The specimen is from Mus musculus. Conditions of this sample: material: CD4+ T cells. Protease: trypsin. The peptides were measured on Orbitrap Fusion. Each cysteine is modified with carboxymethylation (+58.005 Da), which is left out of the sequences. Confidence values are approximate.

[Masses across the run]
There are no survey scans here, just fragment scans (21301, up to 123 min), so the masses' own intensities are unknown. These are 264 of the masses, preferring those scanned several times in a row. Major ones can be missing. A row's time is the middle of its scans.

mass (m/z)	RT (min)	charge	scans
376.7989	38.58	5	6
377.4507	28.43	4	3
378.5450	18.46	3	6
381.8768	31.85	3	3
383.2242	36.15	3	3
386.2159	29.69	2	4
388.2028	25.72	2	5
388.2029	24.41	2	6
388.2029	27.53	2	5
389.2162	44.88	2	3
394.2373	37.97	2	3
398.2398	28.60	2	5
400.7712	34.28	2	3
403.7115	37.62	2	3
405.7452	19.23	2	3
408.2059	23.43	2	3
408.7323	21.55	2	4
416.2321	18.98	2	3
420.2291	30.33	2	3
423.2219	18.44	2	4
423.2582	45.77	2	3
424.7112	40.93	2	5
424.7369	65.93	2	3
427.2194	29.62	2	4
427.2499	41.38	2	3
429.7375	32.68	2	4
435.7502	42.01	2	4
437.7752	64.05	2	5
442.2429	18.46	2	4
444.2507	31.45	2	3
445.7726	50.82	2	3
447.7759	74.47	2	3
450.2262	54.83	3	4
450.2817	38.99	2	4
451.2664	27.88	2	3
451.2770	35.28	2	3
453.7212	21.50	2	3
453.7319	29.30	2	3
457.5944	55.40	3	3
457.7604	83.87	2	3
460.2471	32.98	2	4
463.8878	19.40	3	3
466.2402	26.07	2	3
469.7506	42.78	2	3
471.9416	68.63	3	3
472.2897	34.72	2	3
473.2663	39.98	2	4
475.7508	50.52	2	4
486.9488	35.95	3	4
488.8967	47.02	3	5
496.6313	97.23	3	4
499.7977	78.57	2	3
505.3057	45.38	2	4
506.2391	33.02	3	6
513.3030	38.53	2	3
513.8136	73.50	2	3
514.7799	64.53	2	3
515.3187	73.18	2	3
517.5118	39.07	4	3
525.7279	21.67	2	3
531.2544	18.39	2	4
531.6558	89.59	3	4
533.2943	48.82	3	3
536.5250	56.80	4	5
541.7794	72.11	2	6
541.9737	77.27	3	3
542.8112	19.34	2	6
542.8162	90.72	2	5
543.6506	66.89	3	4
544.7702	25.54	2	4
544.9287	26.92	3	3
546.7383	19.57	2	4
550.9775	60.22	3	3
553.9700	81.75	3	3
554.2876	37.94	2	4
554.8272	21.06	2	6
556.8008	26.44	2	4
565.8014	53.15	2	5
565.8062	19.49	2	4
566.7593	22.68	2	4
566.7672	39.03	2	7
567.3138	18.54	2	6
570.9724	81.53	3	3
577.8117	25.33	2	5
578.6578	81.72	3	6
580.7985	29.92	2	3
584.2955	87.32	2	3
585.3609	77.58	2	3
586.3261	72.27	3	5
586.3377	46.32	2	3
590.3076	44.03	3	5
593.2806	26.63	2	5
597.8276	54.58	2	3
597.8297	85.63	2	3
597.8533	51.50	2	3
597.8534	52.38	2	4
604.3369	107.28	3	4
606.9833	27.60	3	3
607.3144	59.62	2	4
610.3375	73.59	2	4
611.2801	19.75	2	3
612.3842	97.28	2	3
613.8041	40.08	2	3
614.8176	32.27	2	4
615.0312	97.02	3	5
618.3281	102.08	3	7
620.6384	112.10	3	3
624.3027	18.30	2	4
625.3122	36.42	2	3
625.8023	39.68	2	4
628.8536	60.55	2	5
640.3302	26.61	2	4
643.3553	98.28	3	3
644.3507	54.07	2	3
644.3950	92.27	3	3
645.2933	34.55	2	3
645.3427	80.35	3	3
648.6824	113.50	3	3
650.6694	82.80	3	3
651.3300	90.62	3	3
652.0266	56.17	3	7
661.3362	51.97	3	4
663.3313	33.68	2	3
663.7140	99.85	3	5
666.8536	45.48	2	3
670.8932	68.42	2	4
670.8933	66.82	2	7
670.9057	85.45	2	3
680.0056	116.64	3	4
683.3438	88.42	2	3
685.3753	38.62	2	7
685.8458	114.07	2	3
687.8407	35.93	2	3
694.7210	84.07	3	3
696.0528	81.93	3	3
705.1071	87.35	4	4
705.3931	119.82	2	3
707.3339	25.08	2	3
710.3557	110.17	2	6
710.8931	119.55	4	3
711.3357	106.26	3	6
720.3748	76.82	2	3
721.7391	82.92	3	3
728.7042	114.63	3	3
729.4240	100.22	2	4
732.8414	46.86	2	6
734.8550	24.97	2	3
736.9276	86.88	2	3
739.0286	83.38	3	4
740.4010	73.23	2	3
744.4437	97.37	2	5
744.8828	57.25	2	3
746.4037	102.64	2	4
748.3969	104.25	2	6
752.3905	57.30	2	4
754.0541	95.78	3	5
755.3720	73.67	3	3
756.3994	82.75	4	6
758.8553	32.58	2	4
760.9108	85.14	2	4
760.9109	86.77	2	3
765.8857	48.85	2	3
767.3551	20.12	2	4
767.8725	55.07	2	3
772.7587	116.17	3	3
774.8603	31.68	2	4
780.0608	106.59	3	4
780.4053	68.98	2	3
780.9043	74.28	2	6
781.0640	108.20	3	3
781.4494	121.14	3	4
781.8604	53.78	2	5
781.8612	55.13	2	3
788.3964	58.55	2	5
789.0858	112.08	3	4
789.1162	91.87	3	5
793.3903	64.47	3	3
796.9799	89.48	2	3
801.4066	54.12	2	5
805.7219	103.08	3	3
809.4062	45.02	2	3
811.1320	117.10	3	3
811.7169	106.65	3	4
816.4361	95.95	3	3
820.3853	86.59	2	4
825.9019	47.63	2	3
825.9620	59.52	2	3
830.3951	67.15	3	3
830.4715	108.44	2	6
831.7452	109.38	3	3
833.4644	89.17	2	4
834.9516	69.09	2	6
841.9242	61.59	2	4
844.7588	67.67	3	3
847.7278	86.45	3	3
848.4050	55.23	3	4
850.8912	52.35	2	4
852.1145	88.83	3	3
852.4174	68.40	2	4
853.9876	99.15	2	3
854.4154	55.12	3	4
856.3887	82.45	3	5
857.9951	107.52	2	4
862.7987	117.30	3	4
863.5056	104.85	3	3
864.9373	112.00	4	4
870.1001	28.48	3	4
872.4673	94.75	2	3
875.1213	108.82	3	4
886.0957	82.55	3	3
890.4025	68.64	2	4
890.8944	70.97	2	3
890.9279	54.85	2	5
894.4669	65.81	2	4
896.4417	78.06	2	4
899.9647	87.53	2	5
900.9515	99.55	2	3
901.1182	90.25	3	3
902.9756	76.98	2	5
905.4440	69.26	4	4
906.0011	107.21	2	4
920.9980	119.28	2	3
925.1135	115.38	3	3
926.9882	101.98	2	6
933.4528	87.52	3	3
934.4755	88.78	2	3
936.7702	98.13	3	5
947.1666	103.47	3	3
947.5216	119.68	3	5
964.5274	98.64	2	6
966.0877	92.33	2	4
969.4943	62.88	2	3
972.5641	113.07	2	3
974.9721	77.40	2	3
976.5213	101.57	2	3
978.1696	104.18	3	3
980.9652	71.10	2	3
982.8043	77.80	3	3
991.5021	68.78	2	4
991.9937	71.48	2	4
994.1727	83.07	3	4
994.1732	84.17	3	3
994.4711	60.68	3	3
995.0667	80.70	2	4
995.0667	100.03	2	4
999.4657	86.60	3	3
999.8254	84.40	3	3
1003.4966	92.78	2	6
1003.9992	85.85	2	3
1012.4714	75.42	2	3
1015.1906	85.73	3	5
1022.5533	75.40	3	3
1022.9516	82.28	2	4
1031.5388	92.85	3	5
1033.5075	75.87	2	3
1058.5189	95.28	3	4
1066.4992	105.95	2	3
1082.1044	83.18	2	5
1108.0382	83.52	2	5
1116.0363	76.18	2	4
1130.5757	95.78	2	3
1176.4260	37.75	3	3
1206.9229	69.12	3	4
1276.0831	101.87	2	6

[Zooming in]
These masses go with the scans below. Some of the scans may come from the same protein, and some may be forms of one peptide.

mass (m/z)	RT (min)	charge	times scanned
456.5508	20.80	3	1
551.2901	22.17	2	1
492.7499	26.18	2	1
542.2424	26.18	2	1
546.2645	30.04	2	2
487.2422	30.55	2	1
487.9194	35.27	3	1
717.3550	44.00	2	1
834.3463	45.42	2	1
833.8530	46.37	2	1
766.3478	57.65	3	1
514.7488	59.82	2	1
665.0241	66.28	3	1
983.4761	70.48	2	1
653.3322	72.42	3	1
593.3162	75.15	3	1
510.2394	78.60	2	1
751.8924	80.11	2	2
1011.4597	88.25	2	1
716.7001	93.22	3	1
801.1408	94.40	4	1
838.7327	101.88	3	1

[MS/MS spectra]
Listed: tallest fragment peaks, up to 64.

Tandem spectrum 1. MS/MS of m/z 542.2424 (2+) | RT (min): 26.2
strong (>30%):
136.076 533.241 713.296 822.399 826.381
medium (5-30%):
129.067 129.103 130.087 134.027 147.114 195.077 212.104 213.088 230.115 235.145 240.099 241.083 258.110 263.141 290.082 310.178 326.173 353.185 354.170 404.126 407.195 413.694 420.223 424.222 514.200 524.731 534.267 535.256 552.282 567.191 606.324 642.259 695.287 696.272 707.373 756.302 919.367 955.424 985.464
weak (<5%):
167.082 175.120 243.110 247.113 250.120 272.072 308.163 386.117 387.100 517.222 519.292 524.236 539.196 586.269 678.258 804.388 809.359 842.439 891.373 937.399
Candidate: QEICQNYK (prob. 0.99)
Ions assigned: y1-H2O (129.103), y1-NH3 (130.087), imm. Y (136.076), y1 (147.114), a2 (230.115), b2-H2O (240.099), b2-NH3 (241.083), internal QN (243.110), b2 (258.110), internal CQ (290.082), y2 (310.178), b3-H2O (353.185), b3-NH3 (354.170), internal CQN (404.126), y3-NH3 (407.195), y6++ (413.694), y3 (424.222), b4-H2O (514.200), precursor-H2O++ (533.241), y4-H2O (534.267), y4-NH3 (535.256), y4 (552.282), internal CQNY (567.191), b5-H2O (642.259), y5-NH3 (696.272), y5 (713.296), b6-H2O (756.302), y6-NH3 (809.359), y6 (826.381), b7-H2O (919.367), y7 (955.424)

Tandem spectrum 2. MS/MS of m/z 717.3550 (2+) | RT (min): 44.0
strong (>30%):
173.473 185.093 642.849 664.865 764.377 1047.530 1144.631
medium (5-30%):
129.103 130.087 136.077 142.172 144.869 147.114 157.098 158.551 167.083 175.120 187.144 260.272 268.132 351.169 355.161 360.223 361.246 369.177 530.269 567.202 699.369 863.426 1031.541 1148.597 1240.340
Candidate: SPTTPSVFSPSGNR (prob. 0.90)
Ions assigned: a2 (157.098), b2-H2O (167.083), y1 (175.120), b2 (185.093), b3-H2O (268.132), b4-H2O (369.177), y5 (530.269), y7 (764.377), y8 (863.426), y10 (1047.530)

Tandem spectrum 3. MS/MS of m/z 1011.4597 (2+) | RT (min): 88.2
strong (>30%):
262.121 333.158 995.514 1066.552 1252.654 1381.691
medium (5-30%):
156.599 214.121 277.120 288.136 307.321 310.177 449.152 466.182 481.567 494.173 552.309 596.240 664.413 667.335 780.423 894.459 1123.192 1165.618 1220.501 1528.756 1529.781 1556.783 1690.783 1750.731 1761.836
Candidate: FNACFESVATNIDEIYK (prob. 0.99)
Ions assigned: b2 (262.121), internal FE (277.120), y2 (310.177), b3 (333.158), a4 (466.182), b4 (494.173), y4 (552.309), y5 (667.335), y6 (780.423), y7 (894.459), y8 (995.514), y9 (1066.552), y10 (1165.618), y11 (1252.654), y12 (1381.691), y13 (1528.756)

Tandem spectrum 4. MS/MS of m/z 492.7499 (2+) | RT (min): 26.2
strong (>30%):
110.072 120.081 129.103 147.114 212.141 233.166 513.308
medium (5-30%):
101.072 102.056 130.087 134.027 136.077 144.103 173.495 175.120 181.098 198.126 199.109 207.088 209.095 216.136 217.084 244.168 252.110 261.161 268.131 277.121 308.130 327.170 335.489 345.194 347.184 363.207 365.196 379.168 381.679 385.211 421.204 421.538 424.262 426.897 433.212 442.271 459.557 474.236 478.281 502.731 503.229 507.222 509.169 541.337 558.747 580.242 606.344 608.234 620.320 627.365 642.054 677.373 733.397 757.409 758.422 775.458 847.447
Candidate: HNLLQACK (prob. 0.99)
Ions assigned: imm. Q (101.072), imm. H (110.072), y1-H2O (129.103), y1-NH3 (130.087), y1 (147.114), b2 (252.110), y2 (308.130), b3-H2O (347.184), b3 (365.196), y3 (379.168), b4 (478.281), y4 (507.222), b5 (606.344), y5 (620.320), b6 (677.373), y6 (733.397), y7 (847.447)

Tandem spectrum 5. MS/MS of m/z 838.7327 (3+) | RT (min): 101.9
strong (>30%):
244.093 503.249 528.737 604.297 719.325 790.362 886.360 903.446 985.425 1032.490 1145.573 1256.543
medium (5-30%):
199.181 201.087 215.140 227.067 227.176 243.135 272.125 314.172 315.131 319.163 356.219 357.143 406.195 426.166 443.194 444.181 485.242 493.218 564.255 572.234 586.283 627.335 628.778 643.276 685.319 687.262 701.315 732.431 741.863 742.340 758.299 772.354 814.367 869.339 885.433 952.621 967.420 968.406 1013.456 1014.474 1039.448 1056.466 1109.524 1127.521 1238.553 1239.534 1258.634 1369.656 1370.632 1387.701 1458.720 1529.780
Candidate: DQAQEDAQVAAEILEIADTPSGDK (prob. 0.99)
Ions assigned: internal IL-CO (199.181), internal AE (201.087), internal EI-CO (215.140), b2-NH3 (227.067), internal IL (227.176), internal EI (243.135), b2 (244.093), internal AAE (272.125), internal AEI (314.172), b3 (315.131), y3 (319.163), internal EIL (356.219), internal PSGD (357.143), y4 (406.195), b4-NH3 (426.166), b4 (443.194), y5-H2O (485.242), y5 (503.249), b5 (572.234), y6-H2O (586.283), y6 (604.297), b6 (687.262), y7-H2O (701.315), y7 (719.325), b7 (758.299), y8-H2O (772.354), y8 (790.362), b8-NH3 (869.339), y9-H2O (885.433), b8 (886.360), y9 (903.446), b9-H2O (967.420), b9-NH3 (968.406), b9 (985.425), y10-H2O (1014.474), y10 (1032.490), b10 (1056.466), y11 (1145.573), b12 (1256.543), y13 (1387.701), y15 (1529.780)

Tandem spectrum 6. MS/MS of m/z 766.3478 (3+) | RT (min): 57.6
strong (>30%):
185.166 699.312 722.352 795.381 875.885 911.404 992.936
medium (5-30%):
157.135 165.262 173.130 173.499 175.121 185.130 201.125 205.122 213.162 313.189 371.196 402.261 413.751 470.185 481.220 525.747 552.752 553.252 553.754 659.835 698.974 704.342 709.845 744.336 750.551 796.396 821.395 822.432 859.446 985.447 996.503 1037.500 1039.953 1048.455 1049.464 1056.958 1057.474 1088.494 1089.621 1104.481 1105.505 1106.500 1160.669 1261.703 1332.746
Candidate: ALQYACGNALVCDNVEDARR (prob. 0.90)
Ions assigned: a2 (157.135), y1 (175.121), b2 (185.130), internal LV-CO (185.166), internal LV (213.162), b3 (313.189), y3 (402.261), y12++ (709.845), y14++ (795.381), y7 (859.446), y15++ (875.885), y16++ (911.404), y17++ (992.936), y18-NH3++ (1048.455), y18++ (1056.958)

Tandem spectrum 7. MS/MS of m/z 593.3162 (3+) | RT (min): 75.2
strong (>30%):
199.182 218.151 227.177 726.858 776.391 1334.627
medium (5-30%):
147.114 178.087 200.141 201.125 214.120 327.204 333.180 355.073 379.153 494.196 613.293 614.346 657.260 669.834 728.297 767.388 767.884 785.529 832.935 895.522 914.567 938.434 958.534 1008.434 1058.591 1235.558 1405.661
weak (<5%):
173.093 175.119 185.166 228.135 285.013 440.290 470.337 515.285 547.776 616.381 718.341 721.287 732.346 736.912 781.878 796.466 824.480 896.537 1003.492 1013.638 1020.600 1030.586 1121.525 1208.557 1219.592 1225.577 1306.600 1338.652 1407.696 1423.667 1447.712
Candidate: LIVNLMRPLAYCDAK (prob. 0.99)
Ions assigned: y1 (147.114), a2 (199.182), y2-H2O (200.141), y2-NH3 (201.125), internal VN (214.120), y2 (218.151), b2 (227.177), internal NL (228.135), internal IVN (327.204), y3 (333.180), b4 (440.290), y4 (494.196), y9++ (547.776), y10++ (613.293), y5 (657.260), y11++ (669.834), y12-NH3++ (718.341), internal PLAYCD (721.287), y12++ (726.858), y6 (728.297), y13-H2O++ (767.388), y13-NH3++ (767.884), y13++ (776.391), y14++ (832.935), y8 (938.434), y10-NH3 (1208.557), y10 (1225.577), y11 (1338.652)

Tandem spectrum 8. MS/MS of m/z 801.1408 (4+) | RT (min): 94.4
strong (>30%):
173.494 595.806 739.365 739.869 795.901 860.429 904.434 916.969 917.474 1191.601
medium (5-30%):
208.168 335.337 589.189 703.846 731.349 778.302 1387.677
Candidate: DQAQEDAQVAAEILEIADTPSGDKTSLETR (prob. 0.60)
Ions assigned: y11++ (595.806), y13++ (703.846), y14++ (739.365), y14++ isotope (739.869), y15++ (795.901), y16++ (860.429), y17++ (916.969), y17++ isotope (917.474)

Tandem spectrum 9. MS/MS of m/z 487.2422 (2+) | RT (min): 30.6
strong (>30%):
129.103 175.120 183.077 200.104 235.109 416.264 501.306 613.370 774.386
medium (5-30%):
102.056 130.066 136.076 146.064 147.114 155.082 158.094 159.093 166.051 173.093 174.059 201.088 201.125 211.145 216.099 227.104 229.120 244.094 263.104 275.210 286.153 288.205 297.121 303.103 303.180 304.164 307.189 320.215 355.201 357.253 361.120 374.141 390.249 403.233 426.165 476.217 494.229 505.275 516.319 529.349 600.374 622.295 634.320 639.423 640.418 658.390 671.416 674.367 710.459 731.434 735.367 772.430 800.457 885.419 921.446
Candidate: AQCPIVER (prob. 0.99)
Ions assigned: imm. E (102.056), y1-NH3 (158.094), y1 (175.120), b2-NH3 (183.077), b2 (200.104), y2-H2O (286.153), y2 (304.164), y5++ (307.189), b3 (361.120), y3 (403.233), y4 (516.319), y5 (613.370), y6 (774.386), y7-NH3 (885.419)

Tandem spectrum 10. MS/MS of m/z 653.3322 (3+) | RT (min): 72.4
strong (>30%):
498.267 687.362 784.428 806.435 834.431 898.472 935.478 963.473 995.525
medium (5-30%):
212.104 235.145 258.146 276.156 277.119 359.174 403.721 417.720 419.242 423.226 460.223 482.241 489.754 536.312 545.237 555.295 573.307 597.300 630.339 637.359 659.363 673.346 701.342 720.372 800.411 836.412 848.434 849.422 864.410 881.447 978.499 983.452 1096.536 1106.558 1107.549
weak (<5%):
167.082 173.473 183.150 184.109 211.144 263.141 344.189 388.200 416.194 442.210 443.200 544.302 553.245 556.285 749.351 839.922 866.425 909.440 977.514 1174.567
Candidate: YVRPGGGFEPNFTLFEK (prob. 0.99)
Ions assigned: internal PN-CO (184.109), internal PN (212.104), a2 (235.145), y2-H2O (258.146), b2 (263.141), y2 (276.156), internal FE (277.119), internal PNF (359.174), internal PGGGF (416.194), b8++ (417.720), b3 (419.242), y3 (423.226), internal PNFT (460.223), b9++ (482.241), y8-NH3++ (489.754), y8++ (498.267), y4 (536.312), internal PGGGFE (545.237), internal PNFTL (573.307), b6 (630.339), y5 (637.359), a7 (659.363), b7 (687.362), internal PNFTLF (720.372), y6 (784.428), a8 (806.435), b8 (834.431), y15-NH3++ (839.922), y15++ (848.434), y7-NH3 (881.447), y7 (898.472), a9 (935.478), b9 (963.473), y8-H2O (977.514), y8-NH3 (978.499), y8 (995.525), y9-H2O (1106.558), y9-NH3 (1107.549), b11 (1174.567)

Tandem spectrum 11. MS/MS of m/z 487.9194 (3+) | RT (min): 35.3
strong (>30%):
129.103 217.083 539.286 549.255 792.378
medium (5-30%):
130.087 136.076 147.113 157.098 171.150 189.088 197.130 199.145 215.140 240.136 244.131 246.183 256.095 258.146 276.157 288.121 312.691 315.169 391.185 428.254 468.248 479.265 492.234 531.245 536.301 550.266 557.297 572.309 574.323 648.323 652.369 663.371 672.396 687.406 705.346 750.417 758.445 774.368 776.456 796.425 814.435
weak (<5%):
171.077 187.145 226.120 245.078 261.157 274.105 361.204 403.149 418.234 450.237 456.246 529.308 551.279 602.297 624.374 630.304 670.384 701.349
Candidate: EIKDAISGVGTDEK (prob. 0.99)
Ions assigned: y1-H2O (129.103), y1-NH3 (130.087), y1 (147.113), internal GV (157.098), internal TD-CO (189.088), a2 (215.140), internal TD (217.083), internal KD (244.131), internal DE (245.078), internal GTD-H2O (256.095), y2-H2O (258.146), internal GTD (274.105), y2 (276.157), internal KDA (315.169), y3 (391.185), internal GTDE (403.149), internal IKDA (428.254), b4-H2O (468.248), y4 (492.234), y5-H2O (531.245), b5-H2O (539.286), y5 (549.255), b5 (557.297), y6 (648.323), b6-H2O (652.369), b6 (670.384), y7 (705.346), y8-H2O (774.368), y8 (792.378), b8-H2O (796.425), b8 (814.435)

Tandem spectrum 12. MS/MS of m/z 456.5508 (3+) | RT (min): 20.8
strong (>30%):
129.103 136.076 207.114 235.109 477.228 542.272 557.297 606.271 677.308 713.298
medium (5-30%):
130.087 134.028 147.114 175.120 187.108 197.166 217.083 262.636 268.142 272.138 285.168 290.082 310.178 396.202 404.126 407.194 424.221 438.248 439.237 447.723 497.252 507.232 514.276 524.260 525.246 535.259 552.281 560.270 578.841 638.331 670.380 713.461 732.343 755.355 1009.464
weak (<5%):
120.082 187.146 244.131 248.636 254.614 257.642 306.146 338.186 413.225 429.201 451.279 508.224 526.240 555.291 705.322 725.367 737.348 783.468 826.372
Against scan 1, the neutral mass is about 284.16 Da heavier. Shared peaks include that scan's y1, y2, y3, y4, y5 and y6. Moved by the same mass: scan 1's b2 to 542.272 (b4 here).
Candidate: QRQEICQNYK (prob. 0.99)
Ions assigned: y1-H2O (129.103), y1-NH3 (130.087), imm. Y (136.076), y1 (147.114), b4-H2O++ (262.636), b2-NH3 (268.142), b2 (285.168), internal CQ (290.082), y2 (310.178), b3-NH3 (396.202), internal CQN (404.126), y3-NH3 (407.194), b3 (413.225), y3 (424.221), a4 (514.276), b4-H2O (524.260), b4-NH3 (525.246), y4-NH3 (535.259), b4 (542.272), y4 (552.281), b5-NH3 (638.331), y5 (713.298), y6 (826.372)

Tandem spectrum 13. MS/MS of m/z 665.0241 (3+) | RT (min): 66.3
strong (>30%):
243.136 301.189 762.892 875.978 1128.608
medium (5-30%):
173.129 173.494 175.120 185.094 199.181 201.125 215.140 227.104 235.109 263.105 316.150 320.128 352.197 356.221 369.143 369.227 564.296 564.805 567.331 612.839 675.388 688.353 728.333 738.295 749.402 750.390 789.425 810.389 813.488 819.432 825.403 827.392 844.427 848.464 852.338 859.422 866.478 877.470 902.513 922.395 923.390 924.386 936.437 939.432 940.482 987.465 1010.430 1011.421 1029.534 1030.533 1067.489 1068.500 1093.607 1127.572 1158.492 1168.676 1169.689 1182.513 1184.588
Candidate: IELLPSRPYVPCPTPPR (prob. 0.99)
Ions assigned: y1 (175.120), internal PS (185.094), a2 (215.140), b2 (243.136), y3-NH3 (352.197), b3 (356.221), y3 (369.227), y5 (567.331), y13++ (762.892), y14++ (819.432), y7 (825.403), y15++ (875.978), b10 (1168.676), b10 isotope (1169.689), y10 (1184.588)

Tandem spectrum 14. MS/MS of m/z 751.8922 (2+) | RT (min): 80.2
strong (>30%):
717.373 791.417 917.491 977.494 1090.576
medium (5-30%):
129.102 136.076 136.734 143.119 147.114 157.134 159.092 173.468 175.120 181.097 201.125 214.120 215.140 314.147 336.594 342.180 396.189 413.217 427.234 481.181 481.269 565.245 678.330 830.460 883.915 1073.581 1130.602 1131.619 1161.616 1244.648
Candidate: VNQAIWLLCTGAR (prob. 0.99)
Ions assigned: imm. W (159.092), y1 (175.120), b2 (214.120), internal NQA (314.147), b3 (342.180), b4-NH3 (396.189), b4 (413.217), internal NQAI (427.234), y5 (565.245), y6 (678.330), y7 (791.417), y8 (977.494), y9 (1090.576), y10 (1161.616)

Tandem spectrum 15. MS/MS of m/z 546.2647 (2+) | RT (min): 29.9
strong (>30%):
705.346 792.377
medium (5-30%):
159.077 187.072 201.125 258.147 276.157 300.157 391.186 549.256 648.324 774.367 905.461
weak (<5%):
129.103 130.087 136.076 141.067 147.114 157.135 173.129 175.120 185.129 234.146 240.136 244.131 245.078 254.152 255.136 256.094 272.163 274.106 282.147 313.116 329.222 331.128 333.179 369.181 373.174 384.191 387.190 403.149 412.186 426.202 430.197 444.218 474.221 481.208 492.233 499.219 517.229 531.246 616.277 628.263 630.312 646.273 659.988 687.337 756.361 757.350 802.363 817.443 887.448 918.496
Compared with scan 11, the neutral mass is about 370.22 Da lighter. The peaks in common include scan 11's y1, y2, y3, y4, y5, y6, y7 and y8. Moved by the same mass: that scan's b5 to 187.072 (b2 here), b6 to 300.157 (b3 here).
Candidate: DAISGVGTDEK (prob. 0.99)
Ions assigned: y1-H2O (129.103), y1-NH3 (130.087), y1 (147.114), internal AI-CO (157.135), a2 (159.077), internal IS-CO (173.129), internal AI (185.129), b2 (187.072), internal IS (201.125), internal SGV (244.131), internal DE (245.078), internal GTD-H2O (256.094), y2-H2O (258.147), a3 (272.163), internal GTD (274.106), y2 (276.157), b3-H2O (282.147), b3 (300.157), b4-H2O (369.181), y3-H2O (373.174), b4 (387.190), y3 (391.186), internal GTDE (403.149), b5-H2O (426.202), y4-H2O (474.221), y4 (492.233), y5-H2O (531.246), y5 (549.256), y6-H2O (630.312), y6 (648.324), y7-H2O (687.337), y7 (705.346), y8-H2O (774.367), y8 (792.377), y9-H2O (887.448), y9 (905.461)

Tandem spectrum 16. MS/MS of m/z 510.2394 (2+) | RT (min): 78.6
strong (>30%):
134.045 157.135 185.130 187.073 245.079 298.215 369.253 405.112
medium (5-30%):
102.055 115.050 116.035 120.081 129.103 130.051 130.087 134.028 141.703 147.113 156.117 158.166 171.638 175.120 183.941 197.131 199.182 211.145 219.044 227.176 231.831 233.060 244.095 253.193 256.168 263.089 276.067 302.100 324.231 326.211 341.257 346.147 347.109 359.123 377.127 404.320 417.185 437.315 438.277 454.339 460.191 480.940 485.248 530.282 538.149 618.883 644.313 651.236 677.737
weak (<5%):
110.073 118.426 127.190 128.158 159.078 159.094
Candidate: ALLALCGGED (prob. 0.99)
Ions assigned: imm. E (102.055), internal GG (115.050), y1-H2O (116.035), y1 (134.045), a2 (157.135), internal GE-CO (159.078), b2 (185.130), internal GE (187.073), internal LL-CO (199.182), internal CG (219.044), internal LL (227.176), internal GGE (244.095), y2-H2O (245.079), y2 (263.089), internal CGG (276.067), b3 (298.215), y3-H2O (302.100), a4 (341.257), internal ALC (346.147), y4-H2O (359.123), b4 (369.253), internal CGGE (405.112), y5 (538.149), y6 (651.236)

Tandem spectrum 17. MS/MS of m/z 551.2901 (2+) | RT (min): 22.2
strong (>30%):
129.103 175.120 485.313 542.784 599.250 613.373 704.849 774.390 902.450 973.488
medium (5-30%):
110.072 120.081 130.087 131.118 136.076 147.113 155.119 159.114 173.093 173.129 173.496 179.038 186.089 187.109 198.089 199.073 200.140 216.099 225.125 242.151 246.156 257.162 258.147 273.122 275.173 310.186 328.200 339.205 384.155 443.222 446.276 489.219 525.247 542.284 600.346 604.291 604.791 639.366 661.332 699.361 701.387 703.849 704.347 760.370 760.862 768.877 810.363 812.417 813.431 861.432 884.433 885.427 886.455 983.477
Against scan 9, this peptide measures about 128.10 Da heavier. Recurring here: that scan's y1, y5 and y6. Shifted by that mass: that scan's b2 to 328.200 (b3 here), b3 to 489.219 (b4 here).
Candidate: KAQCPIVER (prob. 0.99)
Ions assigned: y1 (175.120), b2 (200.140), b3-H2O (310.186), b3 (328.200), y7-NH3++ (443.222), b4 (489.219), precursor-H2O++ (542.284), precursor-NH3++ (542.784), y5 (613.373), b6 (699.361), y6 (774.390), y7-H2O (884.433), y7-NH3 (885.427), y7 (902.450), y8 (973.488)

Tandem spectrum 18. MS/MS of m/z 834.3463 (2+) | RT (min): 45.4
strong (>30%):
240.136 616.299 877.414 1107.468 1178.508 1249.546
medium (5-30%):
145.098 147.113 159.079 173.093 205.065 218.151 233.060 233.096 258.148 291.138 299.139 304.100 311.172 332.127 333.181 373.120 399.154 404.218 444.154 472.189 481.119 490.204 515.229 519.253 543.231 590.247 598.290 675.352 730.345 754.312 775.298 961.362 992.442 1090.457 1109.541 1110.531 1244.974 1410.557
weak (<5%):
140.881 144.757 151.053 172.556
Candidate: GTVCAAN[+0.9840]DFNPDADAK (prob. 0.99)
Ions assigned: y1 (147.113), b2 (159.079), internal CA-CO (205.065), y2 (218.151), internal CA (233.060), b3-H2O (240.136), b3 (258.148), internal CAA (304.100), y3 (333.181), internal PDAD (399.154), y4 (404.218), b5-H2O (472.189), b5 (490.204), b6-H2O (543.231), y6-H2O (598.290), y6 (616.299), y7 (730.345), y8 (877.414), y9 (992.442), y10 (1107.468), y11 (1178.508), y12 (1249.546), y13 (1410.557)

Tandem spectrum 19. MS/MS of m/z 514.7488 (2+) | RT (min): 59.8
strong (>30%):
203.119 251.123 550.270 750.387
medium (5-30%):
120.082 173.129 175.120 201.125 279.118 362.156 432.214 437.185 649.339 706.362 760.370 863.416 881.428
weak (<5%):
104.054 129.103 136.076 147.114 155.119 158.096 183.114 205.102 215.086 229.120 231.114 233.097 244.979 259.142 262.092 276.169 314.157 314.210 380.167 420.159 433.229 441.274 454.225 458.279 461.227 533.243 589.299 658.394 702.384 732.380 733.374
Candidate: FMTVLCTR (prob. 0.99)
Ions assigned: imm. M (104.054), imm. F (120.082), y1-NH3 (158.096), internal TV-CO (173.129), y1 (175.120), internal TV-H2O (183.114), internal TV (201.125), internal MT-CO (205.102), internal MT-H2O (215.086), internal MT (233.097), a2 (251.123), y2-NH3 (259.142), y2 (276.169), b2 (279.118), internal TVL (314.210), b3-H2O (362.156), b3 (380.167), y3-NH3 (420.159), y7-H2O++ (432.214), y3 (437.185), b4-H2O (461.227), y4-NH3 (533.243), y4 (550.270), y5 (649.339), y6-H2O (732.380), y6 (750.387), y7-H2O (863.416), y7 (881.428)

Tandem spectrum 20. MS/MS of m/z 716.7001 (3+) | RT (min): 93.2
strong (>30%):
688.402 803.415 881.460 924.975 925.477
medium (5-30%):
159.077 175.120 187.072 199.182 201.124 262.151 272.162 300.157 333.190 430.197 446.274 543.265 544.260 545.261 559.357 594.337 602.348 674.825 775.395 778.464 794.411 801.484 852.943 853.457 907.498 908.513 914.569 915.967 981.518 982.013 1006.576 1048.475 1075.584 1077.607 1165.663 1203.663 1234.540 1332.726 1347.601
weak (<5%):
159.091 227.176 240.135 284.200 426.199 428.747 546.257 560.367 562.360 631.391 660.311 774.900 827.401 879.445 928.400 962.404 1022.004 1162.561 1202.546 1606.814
Against scan 15, this peptide measures about 1056.56 Da heavier. Shared peaks include scan 15's b2 and b3. Moved by the same mass: that scan's y2 to 1332.726 (y11 here).
Candidate: DAISGVGTDEKCLIEILASR (prob. 0.99)
Ions assigned: a2 (159.077), y1 (175.120), b2 (187.072), internal IS (201.124), y2 (262.151), a3 (272.162), b3 (300.157), y3 (333.190), b5-H2O (426.199), y4 (446.274), y5 (559.357), y10++ (602.348), y6 (688.402), y13++ (774.900), y13++ isotope (775.395), y14-H2O++ (794.411), y7 (801.484), y14++ (803.415), y15++ (852.943), y16++ (881.460), y8 (914.569), y17-H2O++ (915.967), y17++ (924.975), y17++ isotope (925.477), y18++ (981.518), y18++ isotope (982.013), y9 (1075.584), b12 (1234.540), y11 (1332.726), b13 (1347.601)
Probably co-isolated: ILQAVEFPFLVR, charge 2, m/z 716.42; its peaks: b2 (227.176), y5 (631.391), y6 (778.464), y8 (1006.576), y9 (1077.607)

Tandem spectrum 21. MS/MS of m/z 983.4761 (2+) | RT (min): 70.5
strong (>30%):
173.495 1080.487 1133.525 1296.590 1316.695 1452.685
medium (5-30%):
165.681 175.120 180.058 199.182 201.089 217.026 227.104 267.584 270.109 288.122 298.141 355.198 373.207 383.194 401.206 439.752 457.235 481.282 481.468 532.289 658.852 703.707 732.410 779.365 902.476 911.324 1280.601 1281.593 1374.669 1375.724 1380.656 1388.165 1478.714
Candidate: AESLIGVYPEQGDCVISK (prob. 0.90)
Ions assigned: b2 (201.089), internal PE (227.104), b3-H2O (270.109), b3 (288.122), b4-H2O (383.194), b4 (401.206), y7 (779.365), y10 (1133.525), y11 (1296.590), y13 (1452.685)

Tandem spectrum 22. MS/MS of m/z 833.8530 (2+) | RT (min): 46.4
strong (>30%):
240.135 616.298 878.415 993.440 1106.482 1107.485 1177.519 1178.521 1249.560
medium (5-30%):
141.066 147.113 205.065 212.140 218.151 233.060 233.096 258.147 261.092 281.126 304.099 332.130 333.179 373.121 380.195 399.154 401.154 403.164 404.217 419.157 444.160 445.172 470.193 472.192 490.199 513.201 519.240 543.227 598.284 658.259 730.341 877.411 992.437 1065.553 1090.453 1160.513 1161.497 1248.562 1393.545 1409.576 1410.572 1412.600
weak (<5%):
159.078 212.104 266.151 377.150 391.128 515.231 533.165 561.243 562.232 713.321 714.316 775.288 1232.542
Against scan 18, the neutral mass is about 0.99 Da lighter. The peaks in common include that scan's y1, y2, y3, y4, y6, y7, y8 and y9. Shifted by that mass: scan 18's y10 to 1106.482, y11 to 1177.519, y12 to 1248.562, y13 to 1409.576.
Candidate: GTVCAANDFNPDADAK (prob. 0.99)
Ions assigned: b2-H2O (141.066), y1 (147.113), b2 (159.078), internal CA-CO (205.065), internal NP (212.104), y2 (218.151), internal CA (233.060), internal VC-CO (233.096), b3-H2O (240.135), b3 (258.147), internal VC (261.092), internal CAA (304.099), internal VCA (332.130), y3 (333.179), internal NDF (377.150), internal PDAD (399.154), b4-H2O (401.154), internal VCAA (403.164), y4 (404.217), internal PDADA (470.193), b5-H2O (472.192), b5 (490.199), y5 (519.240), b6-H2O (543.227), b6 (561.243), y6-H2O (598.284), y6 (616.298), b7-NH3 (658.259), y7-NH3 (713.321), y7 (730.341), y8 (877.411), y9 (992.437), y10 (1106.482), y11 (1177.519), y12 (1248.562), y13 (1409.576)

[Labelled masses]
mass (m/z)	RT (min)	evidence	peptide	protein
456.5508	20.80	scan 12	QRQEICQNYK	Anxa6
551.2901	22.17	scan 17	KAQCPIVER	Rps5
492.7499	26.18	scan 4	HNLLQACK	Smc1a
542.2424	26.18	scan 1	QEICQNYK	Anxa6
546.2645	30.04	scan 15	DAISGVGTDEK	Anxa6
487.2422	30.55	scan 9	AQCPIVER	Rps5
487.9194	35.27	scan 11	EIKDAISGVGTDEK	Anxa6
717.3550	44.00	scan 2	SPTTPSVFSPSGNR	Nelfa
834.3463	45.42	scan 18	GTVCAAN[+0.9840]DFNPDADAK	Anxa6
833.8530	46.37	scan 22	GTVCAANDFNPDADAK	Anxa6
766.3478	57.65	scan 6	ALQYACGNALVCDNVEDARR	Smc1a
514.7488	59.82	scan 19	FMTVLCTR	Anxa6
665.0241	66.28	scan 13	IELLPSRPYVPCPTPPR	Arid1a
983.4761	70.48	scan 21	AESLIGVYPEQGDCVISK	Smc1a
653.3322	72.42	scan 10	YVRPGGGFEPNFTLFEK	Gpx1
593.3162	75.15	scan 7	LIVNLMRPLAYCDAK	Anxa6
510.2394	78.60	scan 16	ALLALCGGED	Anxa6
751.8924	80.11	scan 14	VNQAIWLLCTGAR	Rps5
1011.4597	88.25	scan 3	FNACFESVATNIDEIYK	Smc1a
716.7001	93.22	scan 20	DAISGVGTDEKCLIEILASR	Anxa6
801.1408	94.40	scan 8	DQAQEDAQVAAEILEIADTPSGDKTSLETR (uncertain)	Anxa6, if the peptide is right
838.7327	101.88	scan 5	DQAQEDAQVAAEILEIADTPSGDK	Anxa6

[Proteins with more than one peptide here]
- Scans 1, 5, 7, 11, 12, 15, 16, 18, 19, 20 and 22: 10 peptides of Annexin A6 (Anxa6, P14824). These scans cover residues 54-63, 85-122, 355-370, 517-540, 547-554 and 664-673 of its 673 residues. Scan 8 may belong here too.
- Scans 3, 4, 6 and 21: 4 peptides of Structural maintenance of chromosomes protein 1A (Smc1a, Q9CU62). These scans cover residues 608-627, 927-934, 1070-1086 and 1197-1214 of its 1233 residues.
- Scans 9, 14 and 17: 3 peptides of Small ribosomal subunit protein uS7 (Rps5, P97461). These scans cover residues 63-71 and 147-159 of its 204 residues.